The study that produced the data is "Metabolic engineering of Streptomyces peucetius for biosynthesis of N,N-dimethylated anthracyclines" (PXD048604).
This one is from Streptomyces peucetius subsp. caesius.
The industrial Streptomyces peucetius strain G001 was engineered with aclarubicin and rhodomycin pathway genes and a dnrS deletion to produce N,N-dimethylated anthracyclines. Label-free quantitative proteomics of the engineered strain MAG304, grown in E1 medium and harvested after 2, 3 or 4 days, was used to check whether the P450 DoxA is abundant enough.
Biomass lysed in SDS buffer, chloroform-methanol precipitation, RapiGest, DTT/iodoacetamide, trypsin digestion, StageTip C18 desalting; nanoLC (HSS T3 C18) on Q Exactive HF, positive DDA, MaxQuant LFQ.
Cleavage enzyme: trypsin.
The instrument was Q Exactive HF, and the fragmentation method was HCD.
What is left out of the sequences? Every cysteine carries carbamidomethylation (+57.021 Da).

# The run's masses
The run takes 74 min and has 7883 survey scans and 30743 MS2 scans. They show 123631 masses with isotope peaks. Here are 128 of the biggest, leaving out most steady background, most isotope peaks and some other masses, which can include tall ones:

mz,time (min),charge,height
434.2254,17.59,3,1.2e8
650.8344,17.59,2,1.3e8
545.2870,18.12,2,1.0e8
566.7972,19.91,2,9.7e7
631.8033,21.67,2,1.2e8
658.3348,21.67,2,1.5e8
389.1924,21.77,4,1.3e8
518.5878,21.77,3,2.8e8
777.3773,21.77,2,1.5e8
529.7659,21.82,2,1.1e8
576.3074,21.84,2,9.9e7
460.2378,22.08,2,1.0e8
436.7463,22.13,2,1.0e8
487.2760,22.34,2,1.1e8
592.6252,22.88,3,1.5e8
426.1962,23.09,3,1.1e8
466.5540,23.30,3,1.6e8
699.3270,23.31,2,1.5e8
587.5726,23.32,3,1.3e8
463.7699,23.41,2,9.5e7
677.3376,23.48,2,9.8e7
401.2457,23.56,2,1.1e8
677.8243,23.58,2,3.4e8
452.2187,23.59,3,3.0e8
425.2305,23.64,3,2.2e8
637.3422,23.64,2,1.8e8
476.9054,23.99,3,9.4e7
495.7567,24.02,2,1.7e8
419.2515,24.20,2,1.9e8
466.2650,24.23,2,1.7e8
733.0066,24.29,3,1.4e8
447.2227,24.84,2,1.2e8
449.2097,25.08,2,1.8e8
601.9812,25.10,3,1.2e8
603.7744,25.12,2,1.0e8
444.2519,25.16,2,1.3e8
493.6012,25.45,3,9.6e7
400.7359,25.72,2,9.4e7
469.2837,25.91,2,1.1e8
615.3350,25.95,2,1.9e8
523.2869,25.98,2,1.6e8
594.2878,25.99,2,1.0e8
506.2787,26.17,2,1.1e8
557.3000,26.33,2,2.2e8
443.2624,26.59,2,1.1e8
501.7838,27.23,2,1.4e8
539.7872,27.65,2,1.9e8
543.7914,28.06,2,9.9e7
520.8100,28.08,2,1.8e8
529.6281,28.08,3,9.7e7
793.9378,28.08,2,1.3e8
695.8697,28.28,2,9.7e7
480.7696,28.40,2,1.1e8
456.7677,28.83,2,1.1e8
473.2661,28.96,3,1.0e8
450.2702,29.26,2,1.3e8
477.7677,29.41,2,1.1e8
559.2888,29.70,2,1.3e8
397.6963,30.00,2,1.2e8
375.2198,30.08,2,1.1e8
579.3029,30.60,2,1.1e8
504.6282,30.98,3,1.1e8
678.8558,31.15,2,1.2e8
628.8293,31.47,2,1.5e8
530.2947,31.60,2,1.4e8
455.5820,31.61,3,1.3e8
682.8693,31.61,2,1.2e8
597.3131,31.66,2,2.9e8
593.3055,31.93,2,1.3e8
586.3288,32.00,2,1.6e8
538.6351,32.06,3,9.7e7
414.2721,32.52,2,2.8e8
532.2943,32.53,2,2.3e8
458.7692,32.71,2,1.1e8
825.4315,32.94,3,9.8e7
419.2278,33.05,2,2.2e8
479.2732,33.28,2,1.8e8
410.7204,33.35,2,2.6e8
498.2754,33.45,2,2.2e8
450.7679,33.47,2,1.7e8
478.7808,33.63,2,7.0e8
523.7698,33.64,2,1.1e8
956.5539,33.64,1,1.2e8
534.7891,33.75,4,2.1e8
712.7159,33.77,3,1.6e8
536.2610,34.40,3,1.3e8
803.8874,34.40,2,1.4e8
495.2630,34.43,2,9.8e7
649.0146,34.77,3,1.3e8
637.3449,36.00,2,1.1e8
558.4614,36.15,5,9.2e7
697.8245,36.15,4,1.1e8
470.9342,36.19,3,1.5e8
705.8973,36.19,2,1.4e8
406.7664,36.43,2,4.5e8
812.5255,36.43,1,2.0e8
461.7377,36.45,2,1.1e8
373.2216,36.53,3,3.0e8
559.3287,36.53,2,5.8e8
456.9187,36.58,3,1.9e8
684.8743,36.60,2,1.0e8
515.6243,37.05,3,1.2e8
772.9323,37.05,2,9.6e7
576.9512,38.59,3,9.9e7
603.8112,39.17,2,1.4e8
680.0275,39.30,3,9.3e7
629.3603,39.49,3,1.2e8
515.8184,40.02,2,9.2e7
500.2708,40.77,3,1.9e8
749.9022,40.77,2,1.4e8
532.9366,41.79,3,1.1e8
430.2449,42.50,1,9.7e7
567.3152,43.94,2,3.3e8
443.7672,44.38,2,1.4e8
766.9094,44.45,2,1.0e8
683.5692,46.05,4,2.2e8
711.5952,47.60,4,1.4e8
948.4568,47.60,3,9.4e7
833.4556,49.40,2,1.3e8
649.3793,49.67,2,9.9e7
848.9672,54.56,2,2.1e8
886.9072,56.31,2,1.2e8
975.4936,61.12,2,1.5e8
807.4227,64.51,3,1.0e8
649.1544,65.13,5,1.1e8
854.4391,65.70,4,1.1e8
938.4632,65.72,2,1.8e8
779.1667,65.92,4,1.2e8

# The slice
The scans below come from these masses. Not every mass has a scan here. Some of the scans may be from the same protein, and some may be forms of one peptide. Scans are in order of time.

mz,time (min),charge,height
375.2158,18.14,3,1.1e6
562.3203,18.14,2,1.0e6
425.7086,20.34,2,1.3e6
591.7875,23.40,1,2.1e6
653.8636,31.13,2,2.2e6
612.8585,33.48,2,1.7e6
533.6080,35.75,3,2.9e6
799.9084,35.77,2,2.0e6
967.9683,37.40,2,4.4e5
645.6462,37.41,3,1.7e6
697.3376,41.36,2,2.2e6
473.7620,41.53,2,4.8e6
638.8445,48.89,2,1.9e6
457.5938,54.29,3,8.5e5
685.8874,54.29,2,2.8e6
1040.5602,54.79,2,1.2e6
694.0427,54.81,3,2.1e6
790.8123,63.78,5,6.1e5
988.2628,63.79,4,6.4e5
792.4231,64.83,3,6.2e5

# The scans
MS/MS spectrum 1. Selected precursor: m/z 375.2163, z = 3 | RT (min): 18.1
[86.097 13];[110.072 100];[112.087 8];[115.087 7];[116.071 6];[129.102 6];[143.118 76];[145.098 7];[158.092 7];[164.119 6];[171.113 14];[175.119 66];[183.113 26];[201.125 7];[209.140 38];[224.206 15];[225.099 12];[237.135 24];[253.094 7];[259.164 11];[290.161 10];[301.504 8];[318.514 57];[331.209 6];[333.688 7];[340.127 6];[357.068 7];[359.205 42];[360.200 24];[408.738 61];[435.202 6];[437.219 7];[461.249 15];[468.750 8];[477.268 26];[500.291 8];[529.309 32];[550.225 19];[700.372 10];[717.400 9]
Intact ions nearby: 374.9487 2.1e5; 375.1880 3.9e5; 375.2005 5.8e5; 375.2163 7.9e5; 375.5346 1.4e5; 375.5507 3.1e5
Ranked matches: {"AVHVAESVRR": "99%"}
From: MoxR family ATPase (OGH68_09145, A0ABY6I7C0)
Assignments: 110.07: imm(H); 112.09: imm(R-17); 143.12: a2; 158.09: y1-17; 171.11: b2; 175.12: y1; 209.14: internal VH-28; 237.14: internal VH; 259.16: y4^2; 290.16: b3-18; 318.51: y8^3; 359.21: y6^2; 408.74: y7^2; 468.75: y8-17^2; 477.27: y8^2; 500.29: y4-17; 700.37: y6-17; 717.40: y6

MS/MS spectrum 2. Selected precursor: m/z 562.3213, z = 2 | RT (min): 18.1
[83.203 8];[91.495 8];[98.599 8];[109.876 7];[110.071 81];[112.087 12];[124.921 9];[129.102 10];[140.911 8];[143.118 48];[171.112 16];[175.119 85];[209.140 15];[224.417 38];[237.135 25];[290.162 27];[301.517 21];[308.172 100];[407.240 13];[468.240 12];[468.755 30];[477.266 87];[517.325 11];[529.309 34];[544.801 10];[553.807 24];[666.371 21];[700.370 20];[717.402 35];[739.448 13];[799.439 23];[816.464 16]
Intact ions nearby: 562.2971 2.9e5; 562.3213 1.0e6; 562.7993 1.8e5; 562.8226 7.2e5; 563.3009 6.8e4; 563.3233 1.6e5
The same neutral mass as scan 1, in a different charge state and at about the same time. The peaks in common include scan 1's b2, y1, y6 and y8^2.
Ranked matches: {"AVHVAESVRR": "99%"}
From: MoxR family ATPase (OGH68_09145, A0ABY6I7C0)
Assignments: 110.07: imm(H); 112.09: imm(R-17); 143.12: a2; 171.11: b2; 175.12: y1; 209.14: internal VH-28; 237.14: internal VH; 290.16: b3-18; 308.17: b3; 407.24: b4; 468.76: y8-17^2; 477.27: y8^2; 517.33: y4; 553.81: parent-17^2; 700.37: y6-17; 717.40: y6; 799.44: y7-17; 816.46: y7

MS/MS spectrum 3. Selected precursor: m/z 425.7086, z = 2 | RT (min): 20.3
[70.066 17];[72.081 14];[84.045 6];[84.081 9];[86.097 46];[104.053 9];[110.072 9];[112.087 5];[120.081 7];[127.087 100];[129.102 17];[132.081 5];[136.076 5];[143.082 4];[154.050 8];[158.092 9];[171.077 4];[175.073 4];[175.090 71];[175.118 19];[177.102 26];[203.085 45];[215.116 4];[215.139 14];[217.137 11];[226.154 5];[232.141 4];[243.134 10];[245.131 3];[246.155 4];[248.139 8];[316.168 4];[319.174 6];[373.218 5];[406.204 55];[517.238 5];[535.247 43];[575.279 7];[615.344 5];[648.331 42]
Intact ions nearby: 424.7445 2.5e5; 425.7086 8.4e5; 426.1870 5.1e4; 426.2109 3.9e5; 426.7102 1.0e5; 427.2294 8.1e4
Ranked matches: {"AMLESSGR": "99%"}
From: nicotinate-nucleotide diphosphorylase (carboxylating) (nadC, A0ABY6ID01)
Assignments: 84.05: imm(E-18); 86.10: imm(L/I); 104.05: imm(M); 112.09: imm(R-17); 158.09: y1-17; 175.07: internal SS; 175.09: a2; 175.12: y1; 203.09: b2; 215.12: y2-17; 215.14: internal LE-28; 217.14: internal ML-28; 232.14: y2; 243.13: internal LE; 245.13: internal ML; 316.17: b3; 319.17: y3; 406.20: y4; 517.24: y5-18; 535.25: y5; 648.33: y6

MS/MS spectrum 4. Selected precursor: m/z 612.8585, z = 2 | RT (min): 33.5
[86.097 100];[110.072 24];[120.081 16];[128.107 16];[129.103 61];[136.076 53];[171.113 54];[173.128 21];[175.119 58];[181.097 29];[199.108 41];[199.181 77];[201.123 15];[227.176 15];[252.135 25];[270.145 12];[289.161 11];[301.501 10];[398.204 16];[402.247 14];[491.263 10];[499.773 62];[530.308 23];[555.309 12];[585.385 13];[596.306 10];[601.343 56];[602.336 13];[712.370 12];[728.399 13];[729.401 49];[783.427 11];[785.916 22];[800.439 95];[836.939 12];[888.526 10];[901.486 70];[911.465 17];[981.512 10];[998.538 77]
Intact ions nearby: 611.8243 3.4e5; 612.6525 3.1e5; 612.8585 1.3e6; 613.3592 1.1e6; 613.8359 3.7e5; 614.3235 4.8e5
Ranked matches: {"LLPTAQAQLNR": "99%"}
From: MoxR family ATPase (OGH68_09145, A0ABY6I7C0)
Assignments: 86.10: imm(L/I); 171.11: internal PT-28; 175.12: y1; 181.10: internal PT-18; 199.11: internal PT; 199.18: a2; 227.18: b2; 252.14: internal PTA-18; 270.15: internal PTA; 289.16: y2; 398.20: internal PTAQ; 402.25: y3; 491.26: y9-17^2; 499.77: y9^2; 530.31: y4; 601.34: y5; 712.37: y6-17; 729.40: y6; 800.44: y7; 901.49: y8; 981.51: y9-17; 998.54: y9

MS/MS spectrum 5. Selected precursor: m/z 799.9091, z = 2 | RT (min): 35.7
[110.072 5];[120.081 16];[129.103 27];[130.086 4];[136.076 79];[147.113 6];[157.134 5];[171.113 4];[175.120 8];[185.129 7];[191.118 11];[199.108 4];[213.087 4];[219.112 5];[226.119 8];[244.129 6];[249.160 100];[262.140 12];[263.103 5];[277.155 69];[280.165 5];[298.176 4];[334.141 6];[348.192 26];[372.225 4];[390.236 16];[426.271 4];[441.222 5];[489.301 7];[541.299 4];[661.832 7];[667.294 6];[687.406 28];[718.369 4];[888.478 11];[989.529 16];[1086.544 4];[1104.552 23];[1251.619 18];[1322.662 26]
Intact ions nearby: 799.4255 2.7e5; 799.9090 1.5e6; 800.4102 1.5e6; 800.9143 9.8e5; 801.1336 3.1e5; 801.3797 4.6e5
Ranked matches: {"YLAFDTSNPTVKDK": "99%"}
Assignments: 120.08: imm(F); 129.10: y1-18; 130.09: y1-17; 136.08: imm(Y); 147.11: y1; 157.13: internal LA-28; 171.11: internal PT-28; 185.13: internal LA; 191.12: internal AF-28; 199.11: internal PT; 219.11: internal AF; 244.13: y2-18; 249.16: a2; 262.14: y2; 263.10: internal FD; 277.16: b2; 280.17: internal PTV-18; 298.18: internal PTV; 334.14: internal AFD; 348.19: b3; 372.23: y3-18; 390.24: y3; 426.27: internal PTVK; 489.30: y4; 541.30: internal PTVKD; 661.83: y12^2; 687.41: y6; 718.37: y13^2; 888.48: y8; 989.53: y9; 1086.54: y10-18; 1104.55: y10; 1251.62: y11; 1322.66: y12

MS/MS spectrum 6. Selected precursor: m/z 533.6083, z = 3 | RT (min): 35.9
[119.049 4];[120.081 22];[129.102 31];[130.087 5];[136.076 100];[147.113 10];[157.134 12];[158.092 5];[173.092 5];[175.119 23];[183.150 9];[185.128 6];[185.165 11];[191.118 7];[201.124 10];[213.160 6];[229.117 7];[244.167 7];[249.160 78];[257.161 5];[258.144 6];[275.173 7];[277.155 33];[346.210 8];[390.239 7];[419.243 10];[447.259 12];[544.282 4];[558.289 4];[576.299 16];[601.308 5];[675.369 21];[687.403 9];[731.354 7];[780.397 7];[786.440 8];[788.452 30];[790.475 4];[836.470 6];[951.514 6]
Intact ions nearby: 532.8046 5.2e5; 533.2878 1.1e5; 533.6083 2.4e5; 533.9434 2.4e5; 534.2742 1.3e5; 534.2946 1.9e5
The same neutral mass as scan 5, at another charge and at about the same time. Recurring here: scan 5's b2, y1, y3 and y6.
Ranked matches: {"YLAFDTSNPTVKDK": "90%"}
Assignments: 120.08: imm(F); 129.10: y1-18; 130.09: y1-17; 136.08: imm(Y); 147.11: y1; 157.13: internal LA-28; 185.13: internal LA; 201.12: internal TV; 249.16: a2; 277.16: b2; 390.24: y3; 687.40: y6
Likely interfering peptide: LYLVETAQK (2+), giving 275.17: y2; 346.21: y3; 447.26: y4; 576.30: y5; 675.37: y6; 788.45: y7; 951.51: y8

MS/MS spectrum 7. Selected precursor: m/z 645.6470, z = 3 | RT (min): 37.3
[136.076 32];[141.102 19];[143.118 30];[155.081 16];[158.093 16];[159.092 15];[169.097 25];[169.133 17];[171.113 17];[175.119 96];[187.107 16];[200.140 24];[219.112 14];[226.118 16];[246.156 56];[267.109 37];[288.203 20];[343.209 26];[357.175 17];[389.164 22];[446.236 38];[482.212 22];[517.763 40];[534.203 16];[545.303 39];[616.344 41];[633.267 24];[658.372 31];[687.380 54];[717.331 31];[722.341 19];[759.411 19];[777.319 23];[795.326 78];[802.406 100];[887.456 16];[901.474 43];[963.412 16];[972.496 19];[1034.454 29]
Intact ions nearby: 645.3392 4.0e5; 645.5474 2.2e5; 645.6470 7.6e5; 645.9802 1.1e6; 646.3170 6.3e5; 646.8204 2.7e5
Ranked matches: {"HEPDATSGPAAVDAAVAEAR": "99%"}
Assignments: 141.10: internal PA-28; 143.12: internal AV-28; 155.08: internal GP; 158.09: y1-17; 169.10: internal PA; 171.11: internal AV; 175.12: y1; 226.12: internal GPA; 246.16: y2; 267.11: b2; 357.18: internal AAVD; 389.16: b8-18^2; 446.24: y4; 482.21: b10^2; 545.30: y5; 616.34: y6; 633.27: b6-18; 687.38: y7; 777.32: b8-18; 795.33: b8; 802.41: y8; 901.47: y9; 963.41: b10; 1034.45: b11

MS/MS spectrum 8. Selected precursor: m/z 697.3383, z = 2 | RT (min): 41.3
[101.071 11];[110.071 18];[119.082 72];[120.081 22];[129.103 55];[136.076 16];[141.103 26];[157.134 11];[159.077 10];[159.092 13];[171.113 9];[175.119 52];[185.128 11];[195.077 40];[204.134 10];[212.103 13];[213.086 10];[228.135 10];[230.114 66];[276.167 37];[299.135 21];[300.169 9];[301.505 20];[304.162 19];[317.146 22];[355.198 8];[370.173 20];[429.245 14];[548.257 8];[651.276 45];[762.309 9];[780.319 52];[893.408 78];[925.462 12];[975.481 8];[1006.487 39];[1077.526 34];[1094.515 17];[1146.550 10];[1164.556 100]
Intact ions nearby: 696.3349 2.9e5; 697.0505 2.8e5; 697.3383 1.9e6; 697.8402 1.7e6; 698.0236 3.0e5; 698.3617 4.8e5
Ranked matches: {"TQSALLESMEER": "99%"}
From: MoxR family ATPase (OGH68_09145, A0ABY6I7C0)
Assignments: 101.07: imm(Q); 157.13: internal AL-28; 159.08: internal SA; 175.12: y1; 185.13: internal AL; 212.10: b2-18; 213.09: b2-17; 230.11: b2; 299.14: b3-18; 304.16: y2; 317.15: b3; 370.17: b4-18; 651.28: y5; 762.31: y6-18; 780.32: y6; 893.41: y7; 1006.49: y8; 1077.53: y9; 1146.55: y10-18; 1164.56: y10

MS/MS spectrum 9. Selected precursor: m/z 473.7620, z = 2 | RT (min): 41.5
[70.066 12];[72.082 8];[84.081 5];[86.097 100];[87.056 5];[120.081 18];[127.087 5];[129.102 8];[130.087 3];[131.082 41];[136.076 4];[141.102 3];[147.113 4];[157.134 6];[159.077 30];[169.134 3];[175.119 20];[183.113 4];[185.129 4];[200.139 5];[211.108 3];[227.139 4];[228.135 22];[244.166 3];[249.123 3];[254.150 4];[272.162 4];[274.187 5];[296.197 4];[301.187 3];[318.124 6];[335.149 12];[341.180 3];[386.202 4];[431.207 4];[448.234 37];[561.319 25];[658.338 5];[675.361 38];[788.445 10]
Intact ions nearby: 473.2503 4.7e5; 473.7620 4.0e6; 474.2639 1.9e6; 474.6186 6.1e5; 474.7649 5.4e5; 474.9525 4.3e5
Ranked matches: {"SALNILCR": "90%", "SALNLLCR": "5%"}
From: nicotinate-nucleotide diphosphorylase (carboxylating) (nadC, A0ABY6ID01)
Assignments for the leading candidate: 86.10: imm(L/I); 87.06: imm(N); 131.08: a2; 157.13: internal AL-28; 159.08: b2; 175.12: y1; 185.13: internal AL; 200.14: internal LN-28; 228.14: internal LN; 244.17: a3; 254.15: b3-18; 272.16: b3; 318.12: y2-17; 335.15: y2; 386.20: b4; 431.21: y3-17; 448.23: y3; 561.32: y4; 658.34: y5-17; 675.36: y5; 788.45: y6

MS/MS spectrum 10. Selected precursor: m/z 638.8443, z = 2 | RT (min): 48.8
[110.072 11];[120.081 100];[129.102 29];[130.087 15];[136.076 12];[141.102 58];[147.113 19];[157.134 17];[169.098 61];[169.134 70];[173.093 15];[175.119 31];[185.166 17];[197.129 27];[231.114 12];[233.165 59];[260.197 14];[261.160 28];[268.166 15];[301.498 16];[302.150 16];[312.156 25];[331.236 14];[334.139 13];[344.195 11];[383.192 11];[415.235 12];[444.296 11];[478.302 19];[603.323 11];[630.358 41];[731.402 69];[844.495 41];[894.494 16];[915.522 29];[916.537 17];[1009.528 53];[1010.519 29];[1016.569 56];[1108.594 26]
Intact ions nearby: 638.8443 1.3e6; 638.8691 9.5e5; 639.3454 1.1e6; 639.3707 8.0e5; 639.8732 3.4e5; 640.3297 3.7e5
Ranked matches: {"APVDTSIDFALK": "99%"}
Assignments: 120.08: imm(F); 129.10: y1-18; 130.09: y1-17; 141.10: a2; 147.11: y1; 169.10: b2; 260.20: y2; 268.17: b3; 312.16: internal PVD; 331.24: y3; 334.14: internal DFA; 383.19: b4; 478.30: y4; 603.32: y11^2; 894.49: y8; 1009.53: y9; 1108.59: y10
Likely interfering peptide: IFTALTGEVAVR (2+), giving 175.12: y1; 261.16: b2; 444.30: y4; 630.36: y6; 731.40: y7; 844.50: y8; 915.52: y9; 1016.57: y10

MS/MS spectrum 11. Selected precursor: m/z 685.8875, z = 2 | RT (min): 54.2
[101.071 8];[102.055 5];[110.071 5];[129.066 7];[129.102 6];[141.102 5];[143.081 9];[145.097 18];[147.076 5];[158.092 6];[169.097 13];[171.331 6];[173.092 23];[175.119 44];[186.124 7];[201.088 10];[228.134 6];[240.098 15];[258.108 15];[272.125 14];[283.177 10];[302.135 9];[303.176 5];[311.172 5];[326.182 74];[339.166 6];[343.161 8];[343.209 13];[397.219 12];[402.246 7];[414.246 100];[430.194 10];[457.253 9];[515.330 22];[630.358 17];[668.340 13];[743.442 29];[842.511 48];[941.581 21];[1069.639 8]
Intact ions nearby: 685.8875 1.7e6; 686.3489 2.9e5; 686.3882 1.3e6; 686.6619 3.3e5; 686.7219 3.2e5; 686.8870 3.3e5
Ranked matches: {"TAEQVVLDIVQR": "99%"}
From: MoxR family ATPase (OGH68_09145, A0ABY6I7C0)
Assignments: 101.07: imm(Q); 102.06: imm(E); 145.10: a2; 158.09: y1-17; 173.09: b2; 175.12: y1; 201.09: internal AE; 228.13: internal QV; 240.10: internal EQ-18; 258.11: internal EQ; 302.14: b3; 303.18: y2; 402.25: y3; 430.19: b4; 515.33: y4; 630.36: y5; 743.44: y6; 842.51: y7; 941.58: y8; 1069.64: y9

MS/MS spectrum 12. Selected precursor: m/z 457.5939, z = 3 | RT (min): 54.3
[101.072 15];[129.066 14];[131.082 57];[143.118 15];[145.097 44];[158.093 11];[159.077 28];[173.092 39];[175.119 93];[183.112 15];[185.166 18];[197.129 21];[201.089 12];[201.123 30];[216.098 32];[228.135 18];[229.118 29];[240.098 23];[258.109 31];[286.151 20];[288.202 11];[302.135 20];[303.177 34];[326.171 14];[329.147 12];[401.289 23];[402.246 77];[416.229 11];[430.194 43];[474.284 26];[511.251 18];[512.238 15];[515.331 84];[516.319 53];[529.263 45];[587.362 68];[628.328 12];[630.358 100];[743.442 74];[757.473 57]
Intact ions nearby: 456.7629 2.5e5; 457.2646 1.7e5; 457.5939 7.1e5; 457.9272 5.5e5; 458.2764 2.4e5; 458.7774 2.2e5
The same neutral mass as scan 11, at another charge and at about the same time. Shared peaks include scan 11's b3, b4, y1, y2, y3, y4, y5 and y6.
Ranked matches: {"TAEQVVLDIVQR": "99%"}
From: MoxR family ATPase (OGH68_09145, A0ABY6I7C0)
Assignments: 101.07: imm(Q); 145.10: a2; 158.09: y1-17; 173.09: b2; 175.12: y1; 201.09: internal AE; 201.12: internal LD-28; 228.14: internal QV; 229.12: internal LD; 240.10: internal EQ-18; 258.11: internal EQ; 286.15: y2-17; 302.14: b3; 303.18: y2; 329.15: internal AEQ; 402.25: y3; 430.19: b4; 511.25: b5-18; 512.24: b5-17; 515.33: y4; 529.26: b5; 628.33: b6; 630.36: y5; 743.44: y6

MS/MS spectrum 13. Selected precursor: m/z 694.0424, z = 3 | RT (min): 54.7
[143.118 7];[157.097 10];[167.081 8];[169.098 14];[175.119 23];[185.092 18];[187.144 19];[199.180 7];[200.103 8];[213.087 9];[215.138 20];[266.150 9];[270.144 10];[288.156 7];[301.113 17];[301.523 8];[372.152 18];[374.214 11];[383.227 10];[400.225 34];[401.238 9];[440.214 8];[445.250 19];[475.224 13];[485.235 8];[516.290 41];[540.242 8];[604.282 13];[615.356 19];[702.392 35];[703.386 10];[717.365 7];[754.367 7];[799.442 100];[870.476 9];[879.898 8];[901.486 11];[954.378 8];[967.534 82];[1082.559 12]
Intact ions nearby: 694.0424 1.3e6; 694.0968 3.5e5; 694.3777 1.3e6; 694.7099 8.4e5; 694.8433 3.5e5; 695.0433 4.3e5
Ranked matches: {"GDQALSVTLLDPAPSVAAAQR": "99%"}
Assignments: 157.10: internal PS-28; 167.08: internal PS-18; 169.10: internal PA; 175.12: y1; 185.09: internal PS; 187.14: internal TL-28; 200.10: internal QA; 213.09: internal DP; 215.14: internal TL; 266.15: internal PAP; 270.14: internal SVT-18; 288.16: internal SVT; 301.11: b3; 372.15: b4; 374.21: y3; 400.23: y8^2; 401.24: internal LSVT; 445.25: y4; 485.24: b5; 516.29: y5; 615.36: y6; 702.39: y7; 754.37: b8-18; 799.44: y8; 870.48: y9; 967.53: y10; 1082.56: y11

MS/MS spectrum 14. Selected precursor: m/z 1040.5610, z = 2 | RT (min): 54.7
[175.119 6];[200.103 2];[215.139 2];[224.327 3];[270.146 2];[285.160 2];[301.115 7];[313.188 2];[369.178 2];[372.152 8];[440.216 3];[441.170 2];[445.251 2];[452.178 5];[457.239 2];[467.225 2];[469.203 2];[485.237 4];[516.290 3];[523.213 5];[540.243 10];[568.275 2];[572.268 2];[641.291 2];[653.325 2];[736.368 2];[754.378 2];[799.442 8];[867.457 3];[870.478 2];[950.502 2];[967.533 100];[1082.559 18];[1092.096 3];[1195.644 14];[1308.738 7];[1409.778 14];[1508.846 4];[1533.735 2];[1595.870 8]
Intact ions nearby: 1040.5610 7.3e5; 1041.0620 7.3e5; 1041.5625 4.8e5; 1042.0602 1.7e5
Same neutral mass as scan 13, at another charge and at about the same time. The peaks in common include that scan's b5, y1, y4, y5, y8, y9, y10 and y11.
Ranked matches: {"GDQALSVTLLDPAPSVAAAQR": "99%"}
Assignments: 175.12: y1; 200.10: internal QA; 215.14: internal TL; 301.12: b3; 313.19: internal QAL; 372.15: b4; 445.25: y4; 457.24: a5; 467.23: b5-18; 485.24: b5; 516.29: y5; 572.27: b6; 653.33: b7-18; 754.38: b8-18; 799.44: y8; 867.46: b9-18; 870.48: y9; 950.50: y10-17; 967.53: y10; 1082.56: y11; 1195.64: y12; 1308.74: y13; 1409.78: y14; 1508.85: y15; 1595.87: y16

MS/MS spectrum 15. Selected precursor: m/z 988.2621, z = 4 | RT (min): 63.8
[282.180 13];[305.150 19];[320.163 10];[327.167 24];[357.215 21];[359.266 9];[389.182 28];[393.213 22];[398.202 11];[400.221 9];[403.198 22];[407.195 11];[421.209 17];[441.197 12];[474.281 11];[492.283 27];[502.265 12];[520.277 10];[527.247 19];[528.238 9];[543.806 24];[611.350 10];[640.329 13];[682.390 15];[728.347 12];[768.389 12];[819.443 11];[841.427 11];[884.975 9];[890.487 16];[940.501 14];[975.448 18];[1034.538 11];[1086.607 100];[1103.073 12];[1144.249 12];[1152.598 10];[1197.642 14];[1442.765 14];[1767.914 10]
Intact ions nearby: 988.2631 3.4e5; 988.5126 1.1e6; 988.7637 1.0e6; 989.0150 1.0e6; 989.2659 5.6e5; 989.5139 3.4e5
Ranked matches: {"VSIGYPSAAAELQMLDVHGGVSPLDDLQPVAHAHDIVK": "90%"}
From: MoxR family ATPase (OGH68_09145, A0ABY6I7C0)
Assignments: 282.18: b3-18; 327.17: internal PSAA; 357.22: b4; 359.27: y3; 398.20: internal PSAAA; 421.21: internal SIGY; 441.20: internal PLDD; 492.28: a5; 502.27: b5-18; 520.28: b5; 527.25: internal PSAAAE; 543.81: y10^2; 611.35: y5; 682.39: y6; 819.44: y7; 890.49: y8; 1034.54: y20^2; 1086.61: y10; 1103.07: y21^2; 1144.25: y33^3; 1152.60: y22^2; 1197.64: y11-17; 1442.77: y13; 1767.91: y16

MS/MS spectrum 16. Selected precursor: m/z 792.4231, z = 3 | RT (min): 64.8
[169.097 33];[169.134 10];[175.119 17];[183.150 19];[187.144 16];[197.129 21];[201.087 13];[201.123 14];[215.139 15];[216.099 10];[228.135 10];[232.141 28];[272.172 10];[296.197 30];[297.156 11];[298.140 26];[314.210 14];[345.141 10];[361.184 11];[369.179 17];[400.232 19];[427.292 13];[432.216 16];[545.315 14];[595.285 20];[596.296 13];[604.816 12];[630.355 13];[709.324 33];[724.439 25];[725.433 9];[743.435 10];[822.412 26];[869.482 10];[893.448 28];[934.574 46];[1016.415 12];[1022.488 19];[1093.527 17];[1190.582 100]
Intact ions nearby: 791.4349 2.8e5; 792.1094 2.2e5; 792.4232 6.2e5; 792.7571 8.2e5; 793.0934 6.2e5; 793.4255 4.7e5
Ranked matches: {"LTVLLSGAESTLPAEALNYAEGR": "99%"}
From: Aspartate/glutamate racemase family protein (OGH68_04045, A0ABY6IKG0)
Assignments: 169.10: internal PA; 175.12: y1; 187.14: a2; 197.13: b2-18; 201.09: internal AE; 201.12: internal TV; 215.14: b2; 216.10: internal SGA; 228.14: internal LN; 232.14: y2; 296.20: b3-18; 298.14: internal PAE; 314.21: b3; 345.14: internal SGAE; 361.18: y3; 369.18: internal PAEA; 427.29: b4; 432.22: y4; 595.29: y5; 709.32: y6; 822.41: y7; 893.45: y8; 1022.49: y9; 1093.53: y10; 1190.58: y11

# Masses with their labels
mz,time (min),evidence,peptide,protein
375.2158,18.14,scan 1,AVHVAESVRR,MoxR family ATPase (A0ABY6I7C0)
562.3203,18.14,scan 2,AVHVAESVRR,MoxR family ATPase (A0ABY6I7C0)
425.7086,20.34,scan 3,AMLESSGR,nadC
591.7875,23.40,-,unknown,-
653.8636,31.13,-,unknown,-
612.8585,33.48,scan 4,LLPTAQAQLNR,MoxR family ATPase (A0ABY6I7C0)
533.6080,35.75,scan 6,YLAFDTSNPTVKDK,-
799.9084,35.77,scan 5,YLAFDTSNPTVKDK,-
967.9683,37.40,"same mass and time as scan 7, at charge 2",HEPDATSGPAAVDAAVAEAR,-
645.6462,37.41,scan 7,HEPDATSGPAAVDAAVAEAR,-
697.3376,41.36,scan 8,TQSALLESMEER,MoxR family ATPase (A0ABY6I7C0)
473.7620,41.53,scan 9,SALNILCR,nadC
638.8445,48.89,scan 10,APVDTSIDFALK,-
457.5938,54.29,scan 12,TAEQVVLDIVQR,MoxR family ATPase (A0ABY6I7C0)
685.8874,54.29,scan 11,TAEQVVLDIVQR,MoxR family ATPase (A0ABY6I7C0)
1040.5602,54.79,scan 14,GDQALSVTLLDPAPSVAAAQR,-
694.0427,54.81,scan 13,GDQALSVTLLDPAPSVAAAQR,-
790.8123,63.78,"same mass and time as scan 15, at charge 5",VSIGYPSAAAELQMLDVHGGVSPLDDLQPVAHAHDIVK,MoxR family ATPase (A0ABY6I7C0)
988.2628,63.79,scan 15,VSIGYPSAAAELQMLDVHGGVSPLDDLQPVAHAHDIVK,MoxR family ATPase (A0ABY6I7C0)
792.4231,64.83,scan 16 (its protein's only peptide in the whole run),LTVLLSGAESTLPAEALNYAEGR,Aspartate/glutamate racemase family protein (A0ABY6IKG0) (rests on one peptide)

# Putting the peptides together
- Scans 1, 2, 4, 8, 11, 12 and 15: 5 peptides of MoxR family ATPase (OGH68_09145, A0ABY6I7C0). These scans cover residues 124-135, 179-216, 223-232, 292-302 and 304-315 of its 348 residues.
- Scans 3 and 9: 2 peptides of nicotinate-nucleotide diphosphorylase (carboxylating) (nadC, A0ABY6ID01). These scans cover residues 153-160 and 287-294 of its 334 residues.